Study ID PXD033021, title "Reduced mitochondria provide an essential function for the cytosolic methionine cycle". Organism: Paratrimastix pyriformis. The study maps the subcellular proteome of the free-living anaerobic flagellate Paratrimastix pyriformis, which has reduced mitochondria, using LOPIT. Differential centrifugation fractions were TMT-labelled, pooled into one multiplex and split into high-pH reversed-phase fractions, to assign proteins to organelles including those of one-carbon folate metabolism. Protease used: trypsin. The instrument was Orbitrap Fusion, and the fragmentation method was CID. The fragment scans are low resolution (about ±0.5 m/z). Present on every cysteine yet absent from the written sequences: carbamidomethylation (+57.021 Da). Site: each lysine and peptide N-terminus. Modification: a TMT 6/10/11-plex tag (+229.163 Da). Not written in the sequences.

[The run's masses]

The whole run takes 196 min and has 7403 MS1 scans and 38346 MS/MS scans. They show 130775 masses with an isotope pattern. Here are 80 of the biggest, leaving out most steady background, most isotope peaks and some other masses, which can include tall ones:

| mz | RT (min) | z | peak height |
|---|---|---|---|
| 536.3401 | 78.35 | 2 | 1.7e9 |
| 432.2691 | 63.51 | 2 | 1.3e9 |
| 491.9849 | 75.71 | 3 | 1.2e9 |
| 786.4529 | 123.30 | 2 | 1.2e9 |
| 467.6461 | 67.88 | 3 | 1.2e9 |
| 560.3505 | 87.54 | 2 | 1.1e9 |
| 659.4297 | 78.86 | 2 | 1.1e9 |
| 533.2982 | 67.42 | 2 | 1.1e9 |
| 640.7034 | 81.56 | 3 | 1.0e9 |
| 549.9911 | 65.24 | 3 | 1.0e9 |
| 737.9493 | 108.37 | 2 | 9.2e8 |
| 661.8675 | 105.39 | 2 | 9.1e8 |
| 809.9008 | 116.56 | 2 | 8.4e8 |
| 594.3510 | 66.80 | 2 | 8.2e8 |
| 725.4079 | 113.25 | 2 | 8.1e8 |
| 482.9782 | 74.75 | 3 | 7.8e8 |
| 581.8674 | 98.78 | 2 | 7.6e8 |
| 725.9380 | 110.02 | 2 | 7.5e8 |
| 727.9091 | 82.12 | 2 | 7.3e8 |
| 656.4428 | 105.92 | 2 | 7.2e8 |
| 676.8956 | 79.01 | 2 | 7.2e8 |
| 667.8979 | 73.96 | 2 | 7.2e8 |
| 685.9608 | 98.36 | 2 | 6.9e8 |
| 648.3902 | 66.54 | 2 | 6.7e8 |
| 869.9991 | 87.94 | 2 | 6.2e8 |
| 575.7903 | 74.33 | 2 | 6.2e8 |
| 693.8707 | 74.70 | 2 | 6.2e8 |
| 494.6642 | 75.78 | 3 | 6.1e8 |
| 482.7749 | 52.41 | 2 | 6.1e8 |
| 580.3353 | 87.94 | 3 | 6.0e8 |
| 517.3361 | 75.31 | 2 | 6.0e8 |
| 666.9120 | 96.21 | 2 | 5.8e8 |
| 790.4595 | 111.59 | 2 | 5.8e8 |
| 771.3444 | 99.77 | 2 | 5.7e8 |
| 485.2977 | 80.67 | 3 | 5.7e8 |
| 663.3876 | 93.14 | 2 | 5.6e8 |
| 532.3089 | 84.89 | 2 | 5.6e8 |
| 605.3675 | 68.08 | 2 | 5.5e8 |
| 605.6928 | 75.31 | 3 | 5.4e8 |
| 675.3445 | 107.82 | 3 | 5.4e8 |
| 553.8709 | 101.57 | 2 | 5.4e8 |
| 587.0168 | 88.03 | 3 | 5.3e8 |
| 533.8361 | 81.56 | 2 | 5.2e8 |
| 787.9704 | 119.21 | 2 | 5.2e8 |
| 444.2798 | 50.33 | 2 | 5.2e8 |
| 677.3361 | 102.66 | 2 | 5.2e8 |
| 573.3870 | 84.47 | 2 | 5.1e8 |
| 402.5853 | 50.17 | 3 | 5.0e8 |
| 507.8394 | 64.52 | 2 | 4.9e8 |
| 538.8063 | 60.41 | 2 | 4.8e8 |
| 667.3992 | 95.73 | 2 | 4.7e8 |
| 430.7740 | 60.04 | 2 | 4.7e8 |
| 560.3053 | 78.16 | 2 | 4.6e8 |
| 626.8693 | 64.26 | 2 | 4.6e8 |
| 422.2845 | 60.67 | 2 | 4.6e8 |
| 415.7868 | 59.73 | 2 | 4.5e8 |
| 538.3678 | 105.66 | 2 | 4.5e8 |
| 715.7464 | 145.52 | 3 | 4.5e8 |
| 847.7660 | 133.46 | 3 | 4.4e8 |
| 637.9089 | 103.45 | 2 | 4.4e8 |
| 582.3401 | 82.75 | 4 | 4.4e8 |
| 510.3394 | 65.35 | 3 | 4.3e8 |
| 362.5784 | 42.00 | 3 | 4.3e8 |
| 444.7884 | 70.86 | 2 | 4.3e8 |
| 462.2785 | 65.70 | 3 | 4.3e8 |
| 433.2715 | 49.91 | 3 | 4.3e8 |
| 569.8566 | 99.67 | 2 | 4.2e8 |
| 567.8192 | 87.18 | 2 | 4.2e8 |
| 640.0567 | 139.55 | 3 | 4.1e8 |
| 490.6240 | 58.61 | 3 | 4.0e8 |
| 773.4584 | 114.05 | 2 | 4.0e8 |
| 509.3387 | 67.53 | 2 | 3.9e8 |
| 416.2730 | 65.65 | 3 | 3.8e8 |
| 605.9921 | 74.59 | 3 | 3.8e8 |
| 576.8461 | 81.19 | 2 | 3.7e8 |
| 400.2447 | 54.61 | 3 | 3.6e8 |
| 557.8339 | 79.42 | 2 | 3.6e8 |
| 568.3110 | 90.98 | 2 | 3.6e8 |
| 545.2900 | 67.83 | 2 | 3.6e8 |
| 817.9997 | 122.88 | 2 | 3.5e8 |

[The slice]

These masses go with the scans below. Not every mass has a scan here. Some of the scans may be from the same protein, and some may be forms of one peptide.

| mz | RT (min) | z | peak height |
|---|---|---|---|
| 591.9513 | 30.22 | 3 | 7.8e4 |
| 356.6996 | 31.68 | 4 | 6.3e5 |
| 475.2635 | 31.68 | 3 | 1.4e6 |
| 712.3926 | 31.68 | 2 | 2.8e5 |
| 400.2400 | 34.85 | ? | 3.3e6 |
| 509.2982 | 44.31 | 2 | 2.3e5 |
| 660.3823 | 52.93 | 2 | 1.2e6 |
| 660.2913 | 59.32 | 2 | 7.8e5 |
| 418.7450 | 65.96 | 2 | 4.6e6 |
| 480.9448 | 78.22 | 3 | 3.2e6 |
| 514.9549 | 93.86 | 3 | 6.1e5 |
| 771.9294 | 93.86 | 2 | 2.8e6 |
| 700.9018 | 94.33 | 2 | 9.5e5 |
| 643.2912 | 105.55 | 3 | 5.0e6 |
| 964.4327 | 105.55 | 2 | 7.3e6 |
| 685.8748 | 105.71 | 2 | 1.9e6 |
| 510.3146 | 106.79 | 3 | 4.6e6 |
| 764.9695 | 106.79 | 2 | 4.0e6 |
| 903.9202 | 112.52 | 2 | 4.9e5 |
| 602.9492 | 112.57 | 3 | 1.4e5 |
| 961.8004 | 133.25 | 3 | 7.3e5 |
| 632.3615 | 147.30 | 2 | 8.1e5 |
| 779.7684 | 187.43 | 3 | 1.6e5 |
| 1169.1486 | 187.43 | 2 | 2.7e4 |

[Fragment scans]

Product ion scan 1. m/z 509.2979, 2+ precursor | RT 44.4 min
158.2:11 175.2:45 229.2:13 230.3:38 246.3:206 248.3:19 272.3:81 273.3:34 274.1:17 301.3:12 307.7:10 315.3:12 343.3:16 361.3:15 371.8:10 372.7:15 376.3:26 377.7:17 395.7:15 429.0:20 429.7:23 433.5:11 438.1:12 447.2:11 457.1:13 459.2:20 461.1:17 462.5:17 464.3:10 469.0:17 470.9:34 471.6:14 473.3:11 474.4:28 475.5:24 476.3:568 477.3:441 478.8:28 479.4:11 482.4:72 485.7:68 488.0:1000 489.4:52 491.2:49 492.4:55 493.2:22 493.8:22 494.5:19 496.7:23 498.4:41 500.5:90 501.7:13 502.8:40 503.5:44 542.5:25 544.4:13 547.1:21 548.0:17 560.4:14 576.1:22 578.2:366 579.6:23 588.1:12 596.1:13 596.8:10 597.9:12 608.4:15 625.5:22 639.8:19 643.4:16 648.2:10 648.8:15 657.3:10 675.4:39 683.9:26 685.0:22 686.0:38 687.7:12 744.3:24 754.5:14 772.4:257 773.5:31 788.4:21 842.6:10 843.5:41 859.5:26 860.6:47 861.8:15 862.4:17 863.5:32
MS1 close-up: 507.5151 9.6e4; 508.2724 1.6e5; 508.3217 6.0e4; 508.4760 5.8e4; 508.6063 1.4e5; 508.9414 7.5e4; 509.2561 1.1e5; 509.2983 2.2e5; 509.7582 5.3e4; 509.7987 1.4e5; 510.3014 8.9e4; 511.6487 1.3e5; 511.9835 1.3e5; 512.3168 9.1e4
Match: LQATEAR 0.80
Protein: Flagellar outer dynein arm-docking complex protein 1 (PAPYR_311, A0ABQ8UVE0), if the peptide is right
Peak annotations: 175.2 = y1, 246.3 = y2, 459.2 = y4-NH3, 476.3 = y4, 500.5 = parent-H2O(2+), 542.5 = b3, 625.5 = b4-H2O, 675.4 = y6, 772.4 = b5, 773.5 = b5 isotope, 843.5 = b6

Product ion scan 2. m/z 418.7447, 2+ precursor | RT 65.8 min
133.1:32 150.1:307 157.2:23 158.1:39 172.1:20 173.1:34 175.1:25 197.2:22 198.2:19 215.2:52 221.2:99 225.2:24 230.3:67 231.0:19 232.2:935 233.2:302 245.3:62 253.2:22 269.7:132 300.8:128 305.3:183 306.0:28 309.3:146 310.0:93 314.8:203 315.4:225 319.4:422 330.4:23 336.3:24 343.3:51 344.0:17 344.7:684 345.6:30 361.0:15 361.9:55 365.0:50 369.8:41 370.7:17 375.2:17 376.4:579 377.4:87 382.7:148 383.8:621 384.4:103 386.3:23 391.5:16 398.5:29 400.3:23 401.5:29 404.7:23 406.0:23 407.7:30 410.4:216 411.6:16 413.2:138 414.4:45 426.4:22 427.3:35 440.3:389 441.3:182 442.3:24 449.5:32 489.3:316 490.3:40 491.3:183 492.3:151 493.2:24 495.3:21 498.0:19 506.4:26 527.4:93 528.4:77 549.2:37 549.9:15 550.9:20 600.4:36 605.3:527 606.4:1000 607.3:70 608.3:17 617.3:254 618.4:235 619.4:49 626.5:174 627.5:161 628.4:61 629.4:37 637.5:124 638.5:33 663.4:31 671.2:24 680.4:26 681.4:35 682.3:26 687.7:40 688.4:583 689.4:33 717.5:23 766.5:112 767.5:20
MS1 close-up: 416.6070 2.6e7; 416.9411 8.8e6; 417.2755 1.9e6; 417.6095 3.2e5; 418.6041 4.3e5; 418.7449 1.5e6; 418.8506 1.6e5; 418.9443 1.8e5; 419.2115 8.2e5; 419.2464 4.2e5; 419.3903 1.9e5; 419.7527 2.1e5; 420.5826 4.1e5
Match: unknown

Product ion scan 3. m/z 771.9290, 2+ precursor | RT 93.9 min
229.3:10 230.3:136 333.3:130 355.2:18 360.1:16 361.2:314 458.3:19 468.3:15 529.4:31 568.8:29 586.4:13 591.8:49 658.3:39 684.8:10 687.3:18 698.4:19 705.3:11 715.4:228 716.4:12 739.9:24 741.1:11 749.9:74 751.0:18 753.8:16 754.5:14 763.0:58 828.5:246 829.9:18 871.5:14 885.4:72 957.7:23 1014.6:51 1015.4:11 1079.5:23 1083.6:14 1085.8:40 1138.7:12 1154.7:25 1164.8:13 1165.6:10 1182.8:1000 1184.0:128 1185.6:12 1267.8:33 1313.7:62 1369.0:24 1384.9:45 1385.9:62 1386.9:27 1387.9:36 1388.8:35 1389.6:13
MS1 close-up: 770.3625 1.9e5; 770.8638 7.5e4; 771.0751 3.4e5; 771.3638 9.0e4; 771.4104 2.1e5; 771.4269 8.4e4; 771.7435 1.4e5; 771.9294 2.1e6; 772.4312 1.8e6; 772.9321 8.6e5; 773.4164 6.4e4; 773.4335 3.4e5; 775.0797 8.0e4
Match: MPAGELGPTAITR 0.99
Protein: Flagellar outer dynein arm-docking complex protein 1 (PAPYR_311, A0ABQ8UVE0)
Peak annotations: 333.3 = a1, 361.2 = b1, 529.4 = b3, 591.8 = y12(2+), 658.3 = y6, 715.4 = b5 or y7, 763.0 = parent-H2O(2+), 828.5 = y8 or b6, 885.4 = b7, 957.7 = y9, 1014.6 = y10, 1015.4 = y10 isotope, 1085.8 = y11, 1154.7 = b10, 1182.8 = y12, 1267.8 = b11, 1369.0 = b12

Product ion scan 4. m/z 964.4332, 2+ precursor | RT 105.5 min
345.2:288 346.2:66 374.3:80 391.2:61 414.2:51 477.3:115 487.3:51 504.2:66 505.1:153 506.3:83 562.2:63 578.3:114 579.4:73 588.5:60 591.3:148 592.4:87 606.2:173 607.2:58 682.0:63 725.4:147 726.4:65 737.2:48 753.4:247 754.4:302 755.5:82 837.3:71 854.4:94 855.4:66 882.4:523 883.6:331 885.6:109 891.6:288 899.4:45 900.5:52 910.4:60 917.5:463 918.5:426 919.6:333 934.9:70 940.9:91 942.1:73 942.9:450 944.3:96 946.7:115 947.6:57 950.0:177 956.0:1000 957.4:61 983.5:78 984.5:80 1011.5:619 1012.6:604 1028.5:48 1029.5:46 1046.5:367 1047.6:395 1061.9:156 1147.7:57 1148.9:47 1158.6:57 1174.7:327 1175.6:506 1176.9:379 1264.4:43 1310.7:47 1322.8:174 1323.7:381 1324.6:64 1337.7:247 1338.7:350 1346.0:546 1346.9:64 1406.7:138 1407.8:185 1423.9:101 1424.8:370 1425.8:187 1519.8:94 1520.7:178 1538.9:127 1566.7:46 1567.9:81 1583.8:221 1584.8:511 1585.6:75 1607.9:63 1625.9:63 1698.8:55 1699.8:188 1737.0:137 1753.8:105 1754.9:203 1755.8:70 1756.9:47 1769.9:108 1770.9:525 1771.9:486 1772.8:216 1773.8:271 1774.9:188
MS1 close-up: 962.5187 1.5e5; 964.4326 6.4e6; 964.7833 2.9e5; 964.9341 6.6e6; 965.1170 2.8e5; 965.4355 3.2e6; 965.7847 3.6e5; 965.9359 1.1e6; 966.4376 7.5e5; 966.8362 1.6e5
Match: DCTFEEYYSLSER 0.99
Protein: Autophagy-related protein 18 (PAPYR_7472, A0ABQ8UK71)
Peak annotations: 345.2 = b1, 374.3 = y3-NH3, 391.2 = y3, 477.3 = a2, 504.2 = y4, 578.3 = a3, 591.3 = y5, 606.2 = b3, 607.2 = b3 isotope, 725.4 = a4, 753.4 = b4, 754.4 = y6, 755.5 = y6 isotope, 854.4 = a5, 882.4 = b5, 883.6 = b5 isotope, 899.4 = y7-H2O, 900.5 = y7-NH3, 917.5 = y7, 983.5 = a6, 1011.5 = b6, 1028.5 = y8-H2O, 1046.5 = y8, 1158.6 = y9-NH3, 1174.7 = b7, 1175.6 = y9, 1322.8 = y10, 1337.7 = b8, 1406.7 = b9-H2O or y11-NH3, 1519.8 = b10-H2O, 1566.7 = y12-NH3, 1583.8 = y12, 1753.8 = b12

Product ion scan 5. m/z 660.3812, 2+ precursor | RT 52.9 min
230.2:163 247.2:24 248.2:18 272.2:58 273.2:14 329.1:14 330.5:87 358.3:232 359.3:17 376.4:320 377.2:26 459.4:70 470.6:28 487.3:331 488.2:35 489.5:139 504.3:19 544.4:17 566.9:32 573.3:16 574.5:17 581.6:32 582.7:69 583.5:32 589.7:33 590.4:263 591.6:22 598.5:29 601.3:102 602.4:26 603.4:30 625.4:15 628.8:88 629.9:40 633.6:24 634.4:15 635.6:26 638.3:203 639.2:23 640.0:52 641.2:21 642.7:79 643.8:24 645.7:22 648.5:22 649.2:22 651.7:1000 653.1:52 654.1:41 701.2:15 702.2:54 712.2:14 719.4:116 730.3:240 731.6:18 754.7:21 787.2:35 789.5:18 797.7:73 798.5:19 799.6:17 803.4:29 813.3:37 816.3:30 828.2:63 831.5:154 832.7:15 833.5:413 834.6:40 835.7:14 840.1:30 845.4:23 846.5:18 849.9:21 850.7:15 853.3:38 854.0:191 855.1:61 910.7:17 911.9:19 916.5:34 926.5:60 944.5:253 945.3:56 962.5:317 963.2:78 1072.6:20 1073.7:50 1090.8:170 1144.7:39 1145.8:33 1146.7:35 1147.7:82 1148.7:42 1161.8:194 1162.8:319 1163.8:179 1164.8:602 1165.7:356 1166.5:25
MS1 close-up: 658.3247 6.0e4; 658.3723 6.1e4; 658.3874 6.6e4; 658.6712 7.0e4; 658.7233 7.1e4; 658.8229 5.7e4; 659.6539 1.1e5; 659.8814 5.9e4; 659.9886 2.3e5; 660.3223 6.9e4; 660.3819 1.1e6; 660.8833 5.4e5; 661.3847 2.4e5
Match: QENETLK 0.99
Protein: Flagellar outer dynein arm-docking complex protein 1 (PAPYR_311, A0ABQ8UVE0)
Peak annotations: 358.3 = b1, 376.4 = y1, 377.2 = y1 isotope, 459.4 = a2, 487.3 = b2, 488.2 = b2 isotope, 489.5 = y2, 590.4 = y3, 591.6 = y3 isotope, 601.3 = b3, 602.4 = b3 isotope, 651.7 = parent-H2O(2+), 719.4 = y4, 730.3 = b4, 803.4 = a5, 831.5 = b5, 833.5 = y5, 834.6 = y5 isotope, 916.5 = a6, 926.5 = b6-H2O, 944.5 = b6, 962.5 = y6

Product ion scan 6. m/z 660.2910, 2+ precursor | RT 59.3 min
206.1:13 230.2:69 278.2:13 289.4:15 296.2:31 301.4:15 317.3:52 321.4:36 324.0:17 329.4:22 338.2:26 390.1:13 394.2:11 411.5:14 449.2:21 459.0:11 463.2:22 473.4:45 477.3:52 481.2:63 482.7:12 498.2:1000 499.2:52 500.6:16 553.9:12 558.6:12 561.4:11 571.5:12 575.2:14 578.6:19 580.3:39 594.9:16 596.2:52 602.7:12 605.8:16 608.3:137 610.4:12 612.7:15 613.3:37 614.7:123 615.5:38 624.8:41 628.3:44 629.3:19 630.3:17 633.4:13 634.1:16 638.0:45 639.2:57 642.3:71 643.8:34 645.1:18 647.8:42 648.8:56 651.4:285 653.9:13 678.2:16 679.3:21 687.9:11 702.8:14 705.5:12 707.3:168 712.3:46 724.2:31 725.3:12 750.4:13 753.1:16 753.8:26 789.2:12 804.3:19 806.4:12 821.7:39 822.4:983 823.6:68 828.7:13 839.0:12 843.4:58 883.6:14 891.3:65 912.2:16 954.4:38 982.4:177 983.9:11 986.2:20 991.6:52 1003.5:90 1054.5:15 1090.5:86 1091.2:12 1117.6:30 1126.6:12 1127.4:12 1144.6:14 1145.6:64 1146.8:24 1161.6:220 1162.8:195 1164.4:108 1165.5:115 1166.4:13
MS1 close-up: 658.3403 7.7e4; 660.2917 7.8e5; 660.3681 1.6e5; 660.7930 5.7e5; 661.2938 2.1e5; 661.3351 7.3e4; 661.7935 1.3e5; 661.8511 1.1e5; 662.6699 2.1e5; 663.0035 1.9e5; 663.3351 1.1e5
Match: SCMVDCYR 0.99
Protein: LAG1 longevity assurance 2 (PAPYR_674, A0ABQ8UUX4)
Peak annotations: 317.3 = b1, 338.2 = y2, 449.2 = a2, 477.3 = b2, 481.2 = y3-NH3, 498.2 = y3, 499.2 = y3 isotope, 580.3 = a3, 596.2 = y4-NH3, 608.3 = b3, 613.3 = y4, 651.4 = parent-H2O(2+), 707.3 = b4, 712.3 = y5, 822.4 = b5, 843.4 = y6, 954.4 = a6, 982.4 = b6, 1003.5 = y7, 1145.6 = b7, 1146.8 = b7 isotope

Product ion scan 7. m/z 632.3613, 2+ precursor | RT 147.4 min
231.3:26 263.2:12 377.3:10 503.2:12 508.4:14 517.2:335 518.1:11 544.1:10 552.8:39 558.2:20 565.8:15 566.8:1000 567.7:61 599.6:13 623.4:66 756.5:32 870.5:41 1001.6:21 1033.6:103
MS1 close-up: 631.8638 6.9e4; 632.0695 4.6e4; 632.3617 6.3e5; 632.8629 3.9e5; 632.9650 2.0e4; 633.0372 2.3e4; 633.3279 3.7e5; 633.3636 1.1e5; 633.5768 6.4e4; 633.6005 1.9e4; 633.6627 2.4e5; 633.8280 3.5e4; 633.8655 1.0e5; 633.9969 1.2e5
Match: INDAINYVL 0.90
Protein: Uncharacterized protein (PAPYR_3698, A0ABQ8UQI1)
Peak annotations: 231.3 = y2, 623.4 = parent-H2O(2+), 756.5 = b5, 870.5 = b6, 1033.6 = b7

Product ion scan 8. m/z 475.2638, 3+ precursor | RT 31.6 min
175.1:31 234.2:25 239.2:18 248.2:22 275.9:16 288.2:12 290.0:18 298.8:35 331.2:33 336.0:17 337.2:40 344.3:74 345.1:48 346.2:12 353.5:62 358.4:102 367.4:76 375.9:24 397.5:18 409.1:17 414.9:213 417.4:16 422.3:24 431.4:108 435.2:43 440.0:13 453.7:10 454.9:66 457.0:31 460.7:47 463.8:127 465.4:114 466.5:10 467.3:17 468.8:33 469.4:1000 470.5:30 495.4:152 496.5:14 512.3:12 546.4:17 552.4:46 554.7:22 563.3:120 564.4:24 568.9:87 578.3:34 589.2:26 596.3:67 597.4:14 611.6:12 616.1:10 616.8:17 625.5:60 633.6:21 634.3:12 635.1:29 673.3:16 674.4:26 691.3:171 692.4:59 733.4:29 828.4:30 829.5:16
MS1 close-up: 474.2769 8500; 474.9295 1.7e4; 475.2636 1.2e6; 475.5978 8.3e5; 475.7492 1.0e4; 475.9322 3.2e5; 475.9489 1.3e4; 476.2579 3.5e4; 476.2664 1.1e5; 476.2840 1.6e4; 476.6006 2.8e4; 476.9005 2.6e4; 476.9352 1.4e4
Match: QHTHQQFLR 0.99
Protein: Uncharacterized protein (PAPYR_3497, A0ABQ8UMQ0)
Peak annotations: 175.1 = y1, 358.4 = b1 or b4-H2O(2+), 367.4 = b4(2+), 414.9 = y6(2+), 431.4 = b5(2+), 435.2 = y3, 465.4 = y7(2+), 469.4 = parent-H2O(3+), 495.4 = b6(2+) or b2, 563.3 = y4, 564.4 = y4 isotope, 568.9 = b7(2+), 578.3 = b3-H2O, 596.3 = b3, 597.4 = b3 isotope, 625.5 = b8(2+), 691.3 = y5, 692.4 = y5 isotope, 733.4 = b4, 828.4 = y6, 829.5 = y6 isotope

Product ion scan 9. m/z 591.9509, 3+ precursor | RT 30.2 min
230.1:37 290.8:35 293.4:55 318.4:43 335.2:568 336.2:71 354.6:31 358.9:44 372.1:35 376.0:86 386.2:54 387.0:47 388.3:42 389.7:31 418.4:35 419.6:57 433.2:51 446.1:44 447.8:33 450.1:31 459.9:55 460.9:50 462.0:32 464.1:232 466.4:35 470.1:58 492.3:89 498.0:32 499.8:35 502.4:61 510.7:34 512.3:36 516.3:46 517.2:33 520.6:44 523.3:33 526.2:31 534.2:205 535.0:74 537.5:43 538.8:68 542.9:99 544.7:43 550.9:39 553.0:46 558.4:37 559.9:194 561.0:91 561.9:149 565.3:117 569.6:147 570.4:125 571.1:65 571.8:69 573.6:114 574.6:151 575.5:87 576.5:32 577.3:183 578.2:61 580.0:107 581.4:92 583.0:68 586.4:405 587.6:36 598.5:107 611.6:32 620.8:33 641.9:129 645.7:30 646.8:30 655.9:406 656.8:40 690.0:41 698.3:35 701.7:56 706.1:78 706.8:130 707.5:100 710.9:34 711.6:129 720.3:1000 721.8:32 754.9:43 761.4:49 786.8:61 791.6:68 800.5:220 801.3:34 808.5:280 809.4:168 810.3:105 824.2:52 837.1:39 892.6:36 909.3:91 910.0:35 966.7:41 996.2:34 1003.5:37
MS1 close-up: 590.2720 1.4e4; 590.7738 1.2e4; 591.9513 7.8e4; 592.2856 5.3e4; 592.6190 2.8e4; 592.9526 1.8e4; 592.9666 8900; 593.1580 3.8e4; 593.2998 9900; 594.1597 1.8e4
Match: RTQYSTTNEECR 0.99
Protein: Flagellar outer dynein arm-docking complex protein 1 (PAPYR_311, A0ABQ8UVE0)
Peak annotations: 335.2 = y2, 464.1 = y3, 586.4 = parent-H2O(3+), 598.5 = b3-NH3, 655.9 = b9(2+), 707.5 = y5, 711.6 = b10-H2O(2+), 720.3 = b10(2+), 800.5 = b11(2+), 808.5 = y6, 809.4 = y6 isotope, 909.3 = y7, 966.7 = b6

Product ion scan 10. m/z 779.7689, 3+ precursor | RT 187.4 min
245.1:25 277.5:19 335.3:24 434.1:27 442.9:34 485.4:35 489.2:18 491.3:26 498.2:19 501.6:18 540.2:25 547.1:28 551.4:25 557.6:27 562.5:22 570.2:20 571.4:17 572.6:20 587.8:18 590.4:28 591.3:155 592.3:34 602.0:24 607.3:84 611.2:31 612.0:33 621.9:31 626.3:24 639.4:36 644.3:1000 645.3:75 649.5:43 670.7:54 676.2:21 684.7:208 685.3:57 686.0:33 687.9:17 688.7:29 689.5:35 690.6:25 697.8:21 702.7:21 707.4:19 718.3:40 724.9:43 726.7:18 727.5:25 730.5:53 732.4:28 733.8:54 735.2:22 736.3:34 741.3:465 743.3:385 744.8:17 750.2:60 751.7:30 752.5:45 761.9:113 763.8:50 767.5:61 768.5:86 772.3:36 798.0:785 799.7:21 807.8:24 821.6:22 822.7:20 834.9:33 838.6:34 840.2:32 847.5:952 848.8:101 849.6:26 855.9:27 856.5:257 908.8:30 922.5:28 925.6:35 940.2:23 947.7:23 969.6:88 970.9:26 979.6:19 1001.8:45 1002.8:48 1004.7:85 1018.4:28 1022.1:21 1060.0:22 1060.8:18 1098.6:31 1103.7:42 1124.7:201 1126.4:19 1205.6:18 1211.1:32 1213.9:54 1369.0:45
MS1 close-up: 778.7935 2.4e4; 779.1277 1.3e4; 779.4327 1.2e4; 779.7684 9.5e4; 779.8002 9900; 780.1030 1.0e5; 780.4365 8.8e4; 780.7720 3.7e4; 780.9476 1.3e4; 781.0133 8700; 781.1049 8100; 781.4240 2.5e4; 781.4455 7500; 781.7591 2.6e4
Match: TIFPSFSDPFLLVPLVCR 0.99
Protein: Non-specific serine/threonine protein kinase (PAPYR_3145, A0ABQ8UMX0)
Peak annotations: 335.3 = y2, 591.3 = b3, 592.3 = b3 isotope, 607.3 = y10(2+), 644.3 = y5, 645.3 = y5 isotope, 684.7 = b10(2+), 741.3 = b11(2+), 743.3 = y6, 798.0 = b12(2+), 847.5 = b13(2+), 856.5 = y7, 922.5 = b6, 947.7 = y16(2+), 969.6 = y8, 1124.7 = b8, 1213.9 = y10

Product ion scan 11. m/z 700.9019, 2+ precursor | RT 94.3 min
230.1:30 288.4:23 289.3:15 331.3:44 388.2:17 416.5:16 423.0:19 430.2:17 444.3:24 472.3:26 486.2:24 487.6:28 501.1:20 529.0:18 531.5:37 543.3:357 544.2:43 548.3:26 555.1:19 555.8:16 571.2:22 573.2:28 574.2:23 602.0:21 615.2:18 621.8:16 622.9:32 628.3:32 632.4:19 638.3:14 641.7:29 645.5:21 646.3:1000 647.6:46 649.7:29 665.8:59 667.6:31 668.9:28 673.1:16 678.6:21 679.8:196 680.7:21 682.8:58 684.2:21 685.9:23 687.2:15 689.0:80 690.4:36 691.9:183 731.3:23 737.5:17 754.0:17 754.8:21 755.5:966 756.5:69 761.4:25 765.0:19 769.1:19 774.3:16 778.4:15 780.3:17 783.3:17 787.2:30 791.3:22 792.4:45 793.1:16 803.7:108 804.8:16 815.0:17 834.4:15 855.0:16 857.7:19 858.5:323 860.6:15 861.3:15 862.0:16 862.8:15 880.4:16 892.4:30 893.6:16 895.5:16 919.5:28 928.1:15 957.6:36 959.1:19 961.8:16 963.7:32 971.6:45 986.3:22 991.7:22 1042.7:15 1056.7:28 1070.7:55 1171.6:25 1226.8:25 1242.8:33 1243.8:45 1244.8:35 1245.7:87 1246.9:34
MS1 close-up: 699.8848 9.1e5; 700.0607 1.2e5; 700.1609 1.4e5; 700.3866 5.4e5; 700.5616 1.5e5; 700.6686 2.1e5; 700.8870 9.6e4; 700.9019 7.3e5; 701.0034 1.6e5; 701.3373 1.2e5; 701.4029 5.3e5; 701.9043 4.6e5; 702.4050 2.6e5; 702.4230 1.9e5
Match: TLSDPDLVVGR 0.99
Protein: Uncharacterized protein (PAPYR_4926, A0ABQ8UK01)
Peak annotations: 444.3 = b2, 531.5 = b3, 543.3 = y5, 544.2 = y5 isotope, 646.3 = b4, 691.9 = parent-H2O(2+), 755.5 = y7, 756.5 = y7 isotope, 858.5 = b6, 957.6 = y9, 971.6 = b7, 1226.8 = b10

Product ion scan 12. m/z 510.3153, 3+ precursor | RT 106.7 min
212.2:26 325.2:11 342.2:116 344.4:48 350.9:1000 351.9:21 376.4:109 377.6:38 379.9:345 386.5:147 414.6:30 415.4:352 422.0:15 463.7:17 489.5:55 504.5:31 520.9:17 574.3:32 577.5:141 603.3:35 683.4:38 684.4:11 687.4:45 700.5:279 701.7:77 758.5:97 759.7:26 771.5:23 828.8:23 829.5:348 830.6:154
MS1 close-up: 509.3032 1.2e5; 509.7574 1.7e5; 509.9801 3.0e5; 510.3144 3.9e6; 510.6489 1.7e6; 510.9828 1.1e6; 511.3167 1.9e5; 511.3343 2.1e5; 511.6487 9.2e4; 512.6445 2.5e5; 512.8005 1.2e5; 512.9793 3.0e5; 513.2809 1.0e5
Match: ALCIAAPNLK 0.99
Protein: Uncharacterized protein (PAPYR_3497, A0ABQ8UMQ0)
Peak annotations: 350.9 = y4(2+), 376.4 = y1, 379.9 = b5(2+), 386.5 = y5(2+), 415.4 = b6(2+), 489.5 = y2, 504.5 = parent-H2O(3+), 574.3 = b3, 577.5 = b9(2+), 603.3 = y3, 683.4 = y4-NH3, 684.4 = y4-NH3 isotope, 687.4 = b4, 700.5 = y4, 701.7 = y4 isotope, 758.5 = b5, 771.5 = y5, 829.5 = b6, 830.6 = b6 isotope

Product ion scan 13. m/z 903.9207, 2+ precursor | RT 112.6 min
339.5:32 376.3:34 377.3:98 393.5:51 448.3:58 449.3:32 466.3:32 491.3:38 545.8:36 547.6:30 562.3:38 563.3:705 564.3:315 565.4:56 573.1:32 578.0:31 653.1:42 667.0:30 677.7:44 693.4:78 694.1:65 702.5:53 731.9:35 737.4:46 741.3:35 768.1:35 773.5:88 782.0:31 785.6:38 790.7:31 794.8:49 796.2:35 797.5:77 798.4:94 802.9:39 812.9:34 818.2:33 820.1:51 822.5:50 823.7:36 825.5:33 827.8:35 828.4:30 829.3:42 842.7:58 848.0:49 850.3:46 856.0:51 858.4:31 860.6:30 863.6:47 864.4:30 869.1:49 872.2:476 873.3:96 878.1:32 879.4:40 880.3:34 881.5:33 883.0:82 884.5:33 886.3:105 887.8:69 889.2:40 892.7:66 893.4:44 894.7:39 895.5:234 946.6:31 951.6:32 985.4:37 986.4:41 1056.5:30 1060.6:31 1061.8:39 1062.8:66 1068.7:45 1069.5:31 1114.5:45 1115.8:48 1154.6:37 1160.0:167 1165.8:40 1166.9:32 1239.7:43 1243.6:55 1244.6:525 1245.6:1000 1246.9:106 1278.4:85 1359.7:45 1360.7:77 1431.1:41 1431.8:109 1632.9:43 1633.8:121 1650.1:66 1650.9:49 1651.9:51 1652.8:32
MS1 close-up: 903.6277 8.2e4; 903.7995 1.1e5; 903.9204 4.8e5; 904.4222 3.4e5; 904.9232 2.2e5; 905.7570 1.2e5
Match: FAN(+0.98)GMAYEGAFAGDR 0.95
Protein: MORN motif protein (PAPYR_3775, A0ABQ8UNL6)
Peak annotations: 377.3 = b1, 448.3 = b2, 563.3 = b3, 564.3 = b3 isotope, 693.4 = y7, 1056.5 = y10, 1114.5 = b8, 1154.6 = b9-NH3, 1244.6 = y12, 1359.7 = y13, 1632.9 = b14

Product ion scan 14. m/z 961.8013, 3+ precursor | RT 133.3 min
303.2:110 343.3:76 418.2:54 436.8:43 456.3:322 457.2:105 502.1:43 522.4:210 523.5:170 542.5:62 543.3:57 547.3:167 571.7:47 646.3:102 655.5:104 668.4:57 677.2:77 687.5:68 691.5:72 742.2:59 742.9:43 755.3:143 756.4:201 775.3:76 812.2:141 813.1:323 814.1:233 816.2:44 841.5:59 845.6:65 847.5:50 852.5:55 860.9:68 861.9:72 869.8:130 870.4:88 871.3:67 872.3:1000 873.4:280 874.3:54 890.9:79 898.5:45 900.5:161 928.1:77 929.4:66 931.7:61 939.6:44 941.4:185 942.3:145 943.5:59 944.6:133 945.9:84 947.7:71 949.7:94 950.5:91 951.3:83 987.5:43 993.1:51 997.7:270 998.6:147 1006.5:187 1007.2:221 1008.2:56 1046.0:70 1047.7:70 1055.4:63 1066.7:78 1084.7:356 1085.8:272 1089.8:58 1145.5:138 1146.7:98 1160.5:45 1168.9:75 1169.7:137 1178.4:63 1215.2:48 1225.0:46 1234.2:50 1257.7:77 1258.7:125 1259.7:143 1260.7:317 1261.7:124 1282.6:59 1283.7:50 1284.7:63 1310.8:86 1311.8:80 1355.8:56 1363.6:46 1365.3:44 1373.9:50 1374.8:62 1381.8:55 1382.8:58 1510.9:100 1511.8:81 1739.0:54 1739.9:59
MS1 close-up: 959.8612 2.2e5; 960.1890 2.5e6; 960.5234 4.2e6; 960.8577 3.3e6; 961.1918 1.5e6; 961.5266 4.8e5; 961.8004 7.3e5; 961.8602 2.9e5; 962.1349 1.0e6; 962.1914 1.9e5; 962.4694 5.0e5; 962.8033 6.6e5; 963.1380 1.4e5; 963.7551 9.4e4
Match: LLPDSNQSPEAELDWSPEVEDQR 0.99
Protein: Protein kinase domain-containing protein (PAPYR_4610, A0ABQ8UP85)
Peak annotations: 303.2 = y2, 343.3 = b1, 418.2 = y3, 436.8 = y7(2+), 456.3 = b2, 457.2 = b2 isotope, 547.3 = y4, 646.3 = y5, 668.4 = b4, 687.5 = y11(2+), 691.5 = b11(2+), 755.3 = b5, 756.4 = b12(2+), 775.3 = y6, 869.8 = b14(2+), 872.3 = y7, 873.4 = y7 isotope, 900.5 = y15(2+), 941.4 = y8-H2O, 997.7 = b7 or b16-H2O(2+), 1006.5 = b16(2+), 1066.7 = b8-H2O, 1084.7 = b8, 1085.8 = b8 isotope, 1145.5 = y9, 1146.7 = y9 isotope, 1260.7 = y10, 1261.7 = y10 isotope, 1310.8 = b10, 1311.8 = b10 isotope, 1381.8 = b11, 1382.8 = b11 isotope, 1510.9 = b12, 1511.8 = b12 isotope, 1739.0 = b14, 1739.9 = b14 isotope

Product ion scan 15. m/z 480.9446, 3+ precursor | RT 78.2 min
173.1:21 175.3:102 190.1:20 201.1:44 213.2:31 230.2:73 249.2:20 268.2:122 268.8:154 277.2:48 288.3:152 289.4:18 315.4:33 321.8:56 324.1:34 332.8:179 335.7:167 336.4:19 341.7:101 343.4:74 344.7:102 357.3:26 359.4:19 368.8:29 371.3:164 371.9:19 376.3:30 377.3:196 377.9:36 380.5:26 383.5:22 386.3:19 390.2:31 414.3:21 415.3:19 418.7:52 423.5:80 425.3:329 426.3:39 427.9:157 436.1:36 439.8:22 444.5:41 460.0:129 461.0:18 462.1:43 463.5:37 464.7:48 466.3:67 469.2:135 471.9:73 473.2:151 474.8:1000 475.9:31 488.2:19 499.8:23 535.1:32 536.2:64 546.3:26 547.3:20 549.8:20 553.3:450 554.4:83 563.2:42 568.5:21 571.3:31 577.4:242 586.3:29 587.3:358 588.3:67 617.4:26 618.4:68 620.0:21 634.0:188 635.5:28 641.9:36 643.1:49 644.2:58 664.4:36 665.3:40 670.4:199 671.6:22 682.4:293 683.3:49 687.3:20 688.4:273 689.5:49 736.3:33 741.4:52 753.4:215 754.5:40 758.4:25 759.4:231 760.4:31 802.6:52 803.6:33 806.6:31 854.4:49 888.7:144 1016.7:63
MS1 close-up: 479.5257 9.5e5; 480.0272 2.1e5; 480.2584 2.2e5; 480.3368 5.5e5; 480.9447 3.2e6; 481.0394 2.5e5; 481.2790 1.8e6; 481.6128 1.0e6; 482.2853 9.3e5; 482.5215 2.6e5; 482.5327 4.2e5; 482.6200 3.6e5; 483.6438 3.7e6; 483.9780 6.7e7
Match: IMLTAEQHLR 0.99
Protein: Uncharacterized protein (PAPYR_3497, A0ABQ8UMQ0)
Peak annotations: 175.3 = y1, 288.3 = y2, 332.8 = y5-H2O(2+), 341.7 = y5(2+), 343.4 = b1, 344.7 = b4(2+), 371.3 = b5-H2O(2+), 377.3 = y6(2+), 425.3 = y3, 426.3 = y3 isotope, 427.9 = y7(2+), 474.8 = parent-H2O(3+), 553.3 = y4, 554.4 = y4 isotope, 577.4 = b8(2+), 587.3 = b3, 588.3 = b3 isotope, 634.0 = b9(2+), 670.4 = b4-H2O, 671.6 = b4-H2O isotope, 682.4 = y5, 683.3 = y5 isotope, 688.4 = b4, 689.5 = b4 isotope, 753.4 = y6, 754.5 = y6 isotope, 759.4 = b5, 760.4 = b5 isotope, 854.4 = y7, 888.7 = b6, 1016.7 = b7

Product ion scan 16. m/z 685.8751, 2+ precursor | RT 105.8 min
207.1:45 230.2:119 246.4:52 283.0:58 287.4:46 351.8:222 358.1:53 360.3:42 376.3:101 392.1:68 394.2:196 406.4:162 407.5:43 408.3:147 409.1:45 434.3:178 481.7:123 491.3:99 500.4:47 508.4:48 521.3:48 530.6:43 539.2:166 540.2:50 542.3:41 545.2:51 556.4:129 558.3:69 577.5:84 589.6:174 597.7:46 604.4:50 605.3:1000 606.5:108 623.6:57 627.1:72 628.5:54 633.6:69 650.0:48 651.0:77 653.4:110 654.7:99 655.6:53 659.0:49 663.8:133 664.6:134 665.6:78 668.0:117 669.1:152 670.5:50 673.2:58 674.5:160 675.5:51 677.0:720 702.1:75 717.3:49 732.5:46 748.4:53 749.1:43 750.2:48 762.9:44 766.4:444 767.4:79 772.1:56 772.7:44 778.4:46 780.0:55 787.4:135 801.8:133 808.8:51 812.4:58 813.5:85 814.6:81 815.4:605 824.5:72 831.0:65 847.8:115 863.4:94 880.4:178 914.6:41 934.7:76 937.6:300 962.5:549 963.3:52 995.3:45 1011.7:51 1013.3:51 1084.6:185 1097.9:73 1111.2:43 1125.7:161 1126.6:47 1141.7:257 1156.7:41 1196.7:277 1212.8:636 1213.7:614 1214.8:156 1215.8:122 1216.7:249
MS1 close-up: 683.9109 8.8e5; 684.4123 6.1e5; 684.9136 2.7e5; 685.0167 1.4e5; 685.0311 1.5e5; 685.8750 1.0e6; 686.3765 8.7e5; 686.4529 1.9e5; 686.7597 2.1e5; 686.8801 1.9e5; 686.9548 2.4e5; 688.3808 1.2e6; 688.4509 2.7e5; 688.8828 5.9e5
Match: GFGNPIFYAR 0.99
Protein: Uncharacterized protein (PAPYR_3698, A0ABQ8UQI1)
Peak annotations: 406.4 = a2, 434.3 = b2, 491.3 = b3, 539.2 = y4-NH3, 540.2 = y4-NH3 isotope, 556.4 = y4, 605.3 = b4, 677.0 = parent-H2O(2+), 766.4 = y6, 767.4 = y6 isotope, 787.4 = a6, 815.4 = b6, 863.4 = y7-NH3, 880.4 = y7, 937.6 = y8, 962.5 = b7, 1084.6 = y9, 1125.7 = b8, 1126.6 = b8 isotope, 1196.7 = b9

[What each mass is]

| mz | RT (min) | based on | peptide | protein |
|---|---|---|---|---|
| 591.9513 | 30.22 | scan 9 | RTQYSTTNEECR | Flagellar outer dynein arm-docking complex protein 1 (A0ABQ8UVE0) |
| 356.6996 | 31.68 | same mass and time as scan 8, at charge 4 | QHTHQQFLR | Uncharacterized protein (A0ABQ8UMQ0) |
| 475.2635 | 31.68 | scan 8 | QHTHQQFLR | Uncharacterized protein (A0ABQ8UMQ0) |
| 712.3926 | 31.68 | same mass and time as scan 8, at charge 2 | QHTHQQFLR | Uncharacterized protein (A0ABQ8UMQ0) |
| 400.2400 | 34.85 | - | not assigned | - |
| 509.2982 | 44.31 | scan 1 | LQATEAR (uncertain) | Flagellar outer dynein arm-docking complex protein 1 (A0ABQ8UVE0), if the peptide is right |
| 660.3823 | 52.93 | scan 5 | QENETLK | Flagellar outer dynein arm-docking complex protein 1 (A0ABQ8UVE0) |
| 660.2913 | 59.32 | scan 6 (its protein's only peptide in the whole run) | SCMVDCYR | LAG1 longevity assurance 2 (A0ABQ8UUX4) (rests on one peptide) |
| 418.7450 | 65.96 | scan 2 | not assigned | - |
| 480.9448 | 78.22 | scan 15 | IMLTAEQHLR | Uncharacterized protein (A0ABQ8UMQ0) |
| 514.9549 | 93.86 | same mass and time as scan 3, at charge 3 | MPAGELGPTAITR | Flagellar outer dynein arm-docking complex protein 1 (A0ABQ8UVE0) |
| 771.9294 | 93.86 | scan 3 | MPAGELGPTAITR | Flagellar outer dynein arm-docking complex protein 1 (A0ABQ8UVE0) |
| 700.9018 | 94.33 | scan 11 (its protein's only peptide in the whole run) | TLSDPDLVVGR | Uncharacterized protein (A0ABQ8UK01) (rests on one peptide) |
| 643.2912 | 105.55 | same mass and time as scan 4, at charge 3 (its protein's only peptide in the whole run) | DCTFEEYYSLSER | Autophagy-related protein 18 (A0ABQ8UK71) (rests on one peptide) |
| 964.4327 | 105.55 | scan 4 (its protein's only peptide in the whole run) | DCTFEEYYSLSER | Autophagy-related protein 18 (A0ABQ8UK71) (rests on one peptide) |
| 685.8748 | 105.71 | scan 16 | GFGNPIFYAR | Uncharacterized protein (A0ABQ8UQI1) |
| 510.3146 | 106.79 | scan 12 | ALCIAAPNLK | Uncharacterized protein (A0ABQ8UMQ0) |
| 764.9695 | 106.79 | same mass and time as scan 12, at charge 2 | ALCIAAPNLK | Uncharacterized protein (A0ABQ8UMQ0) |
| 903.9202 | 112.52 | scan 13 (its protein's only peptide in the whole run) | FAN(+0.98)GMAYEGAFAGDR | MORN motif protein (A0ABQ8UNL6) (rests on one peptide) |
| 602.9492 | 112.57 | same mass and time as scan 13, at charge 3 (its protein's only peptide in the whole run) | FAN(+0.98)GMAYEGAFAGDR | MORN motif protein (A0ABQ8UNL6) (rests on one peptide) |
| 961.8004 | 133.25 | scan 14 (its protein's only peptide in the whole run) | LLPDSNQSPEAELDWSPEVEDQR | Protein kinase domain-containing protein (A0ABQ8UP85) (rests on one peptide) |
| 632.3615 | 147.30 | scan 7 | INDAINYVL | Uncharacterized protein (A0ABQ8UQI1) |
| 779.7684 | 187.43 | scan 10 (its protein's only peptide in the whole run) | TIFPSFSDPFLLVPLVCR | Non-specific serine/threonine protein kinase (A0ABQ8UMX0) (rests on one peptide) |
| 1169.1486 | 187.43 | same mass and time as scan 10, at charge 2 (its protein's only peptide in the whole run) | TIFPSFSDPFLLVPLVCR | Non-specific serine/threonine protein kinase (A0ABQ8UMX0) (rests on one peptide) |

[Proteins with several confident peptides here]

- Scans 3, 5 and 9: 3 peptides of Flagellar outer dynein arm-docking complex protein 1 (PAPYR_311, A0ABQ8UVE0). These scans cover residues 103-109, 446-457 and 536-548 of its 655 residues. Scan 1 may belong here too.
- Scans 7 and 16: 2 peptides of Uncharacterized protein (PAPYR_3698, A0ABQ8UQI1). These scans cover residues 209-217 and 379-388 of its 430 residues.
- Scans 8, 12 and 15: 3 peptides of Uncharacterized protein (PAPYR_3497, A0ABQ8UMQ0). These scans cover residues 144-153, 260-269 and 383-391 of its 626 residues.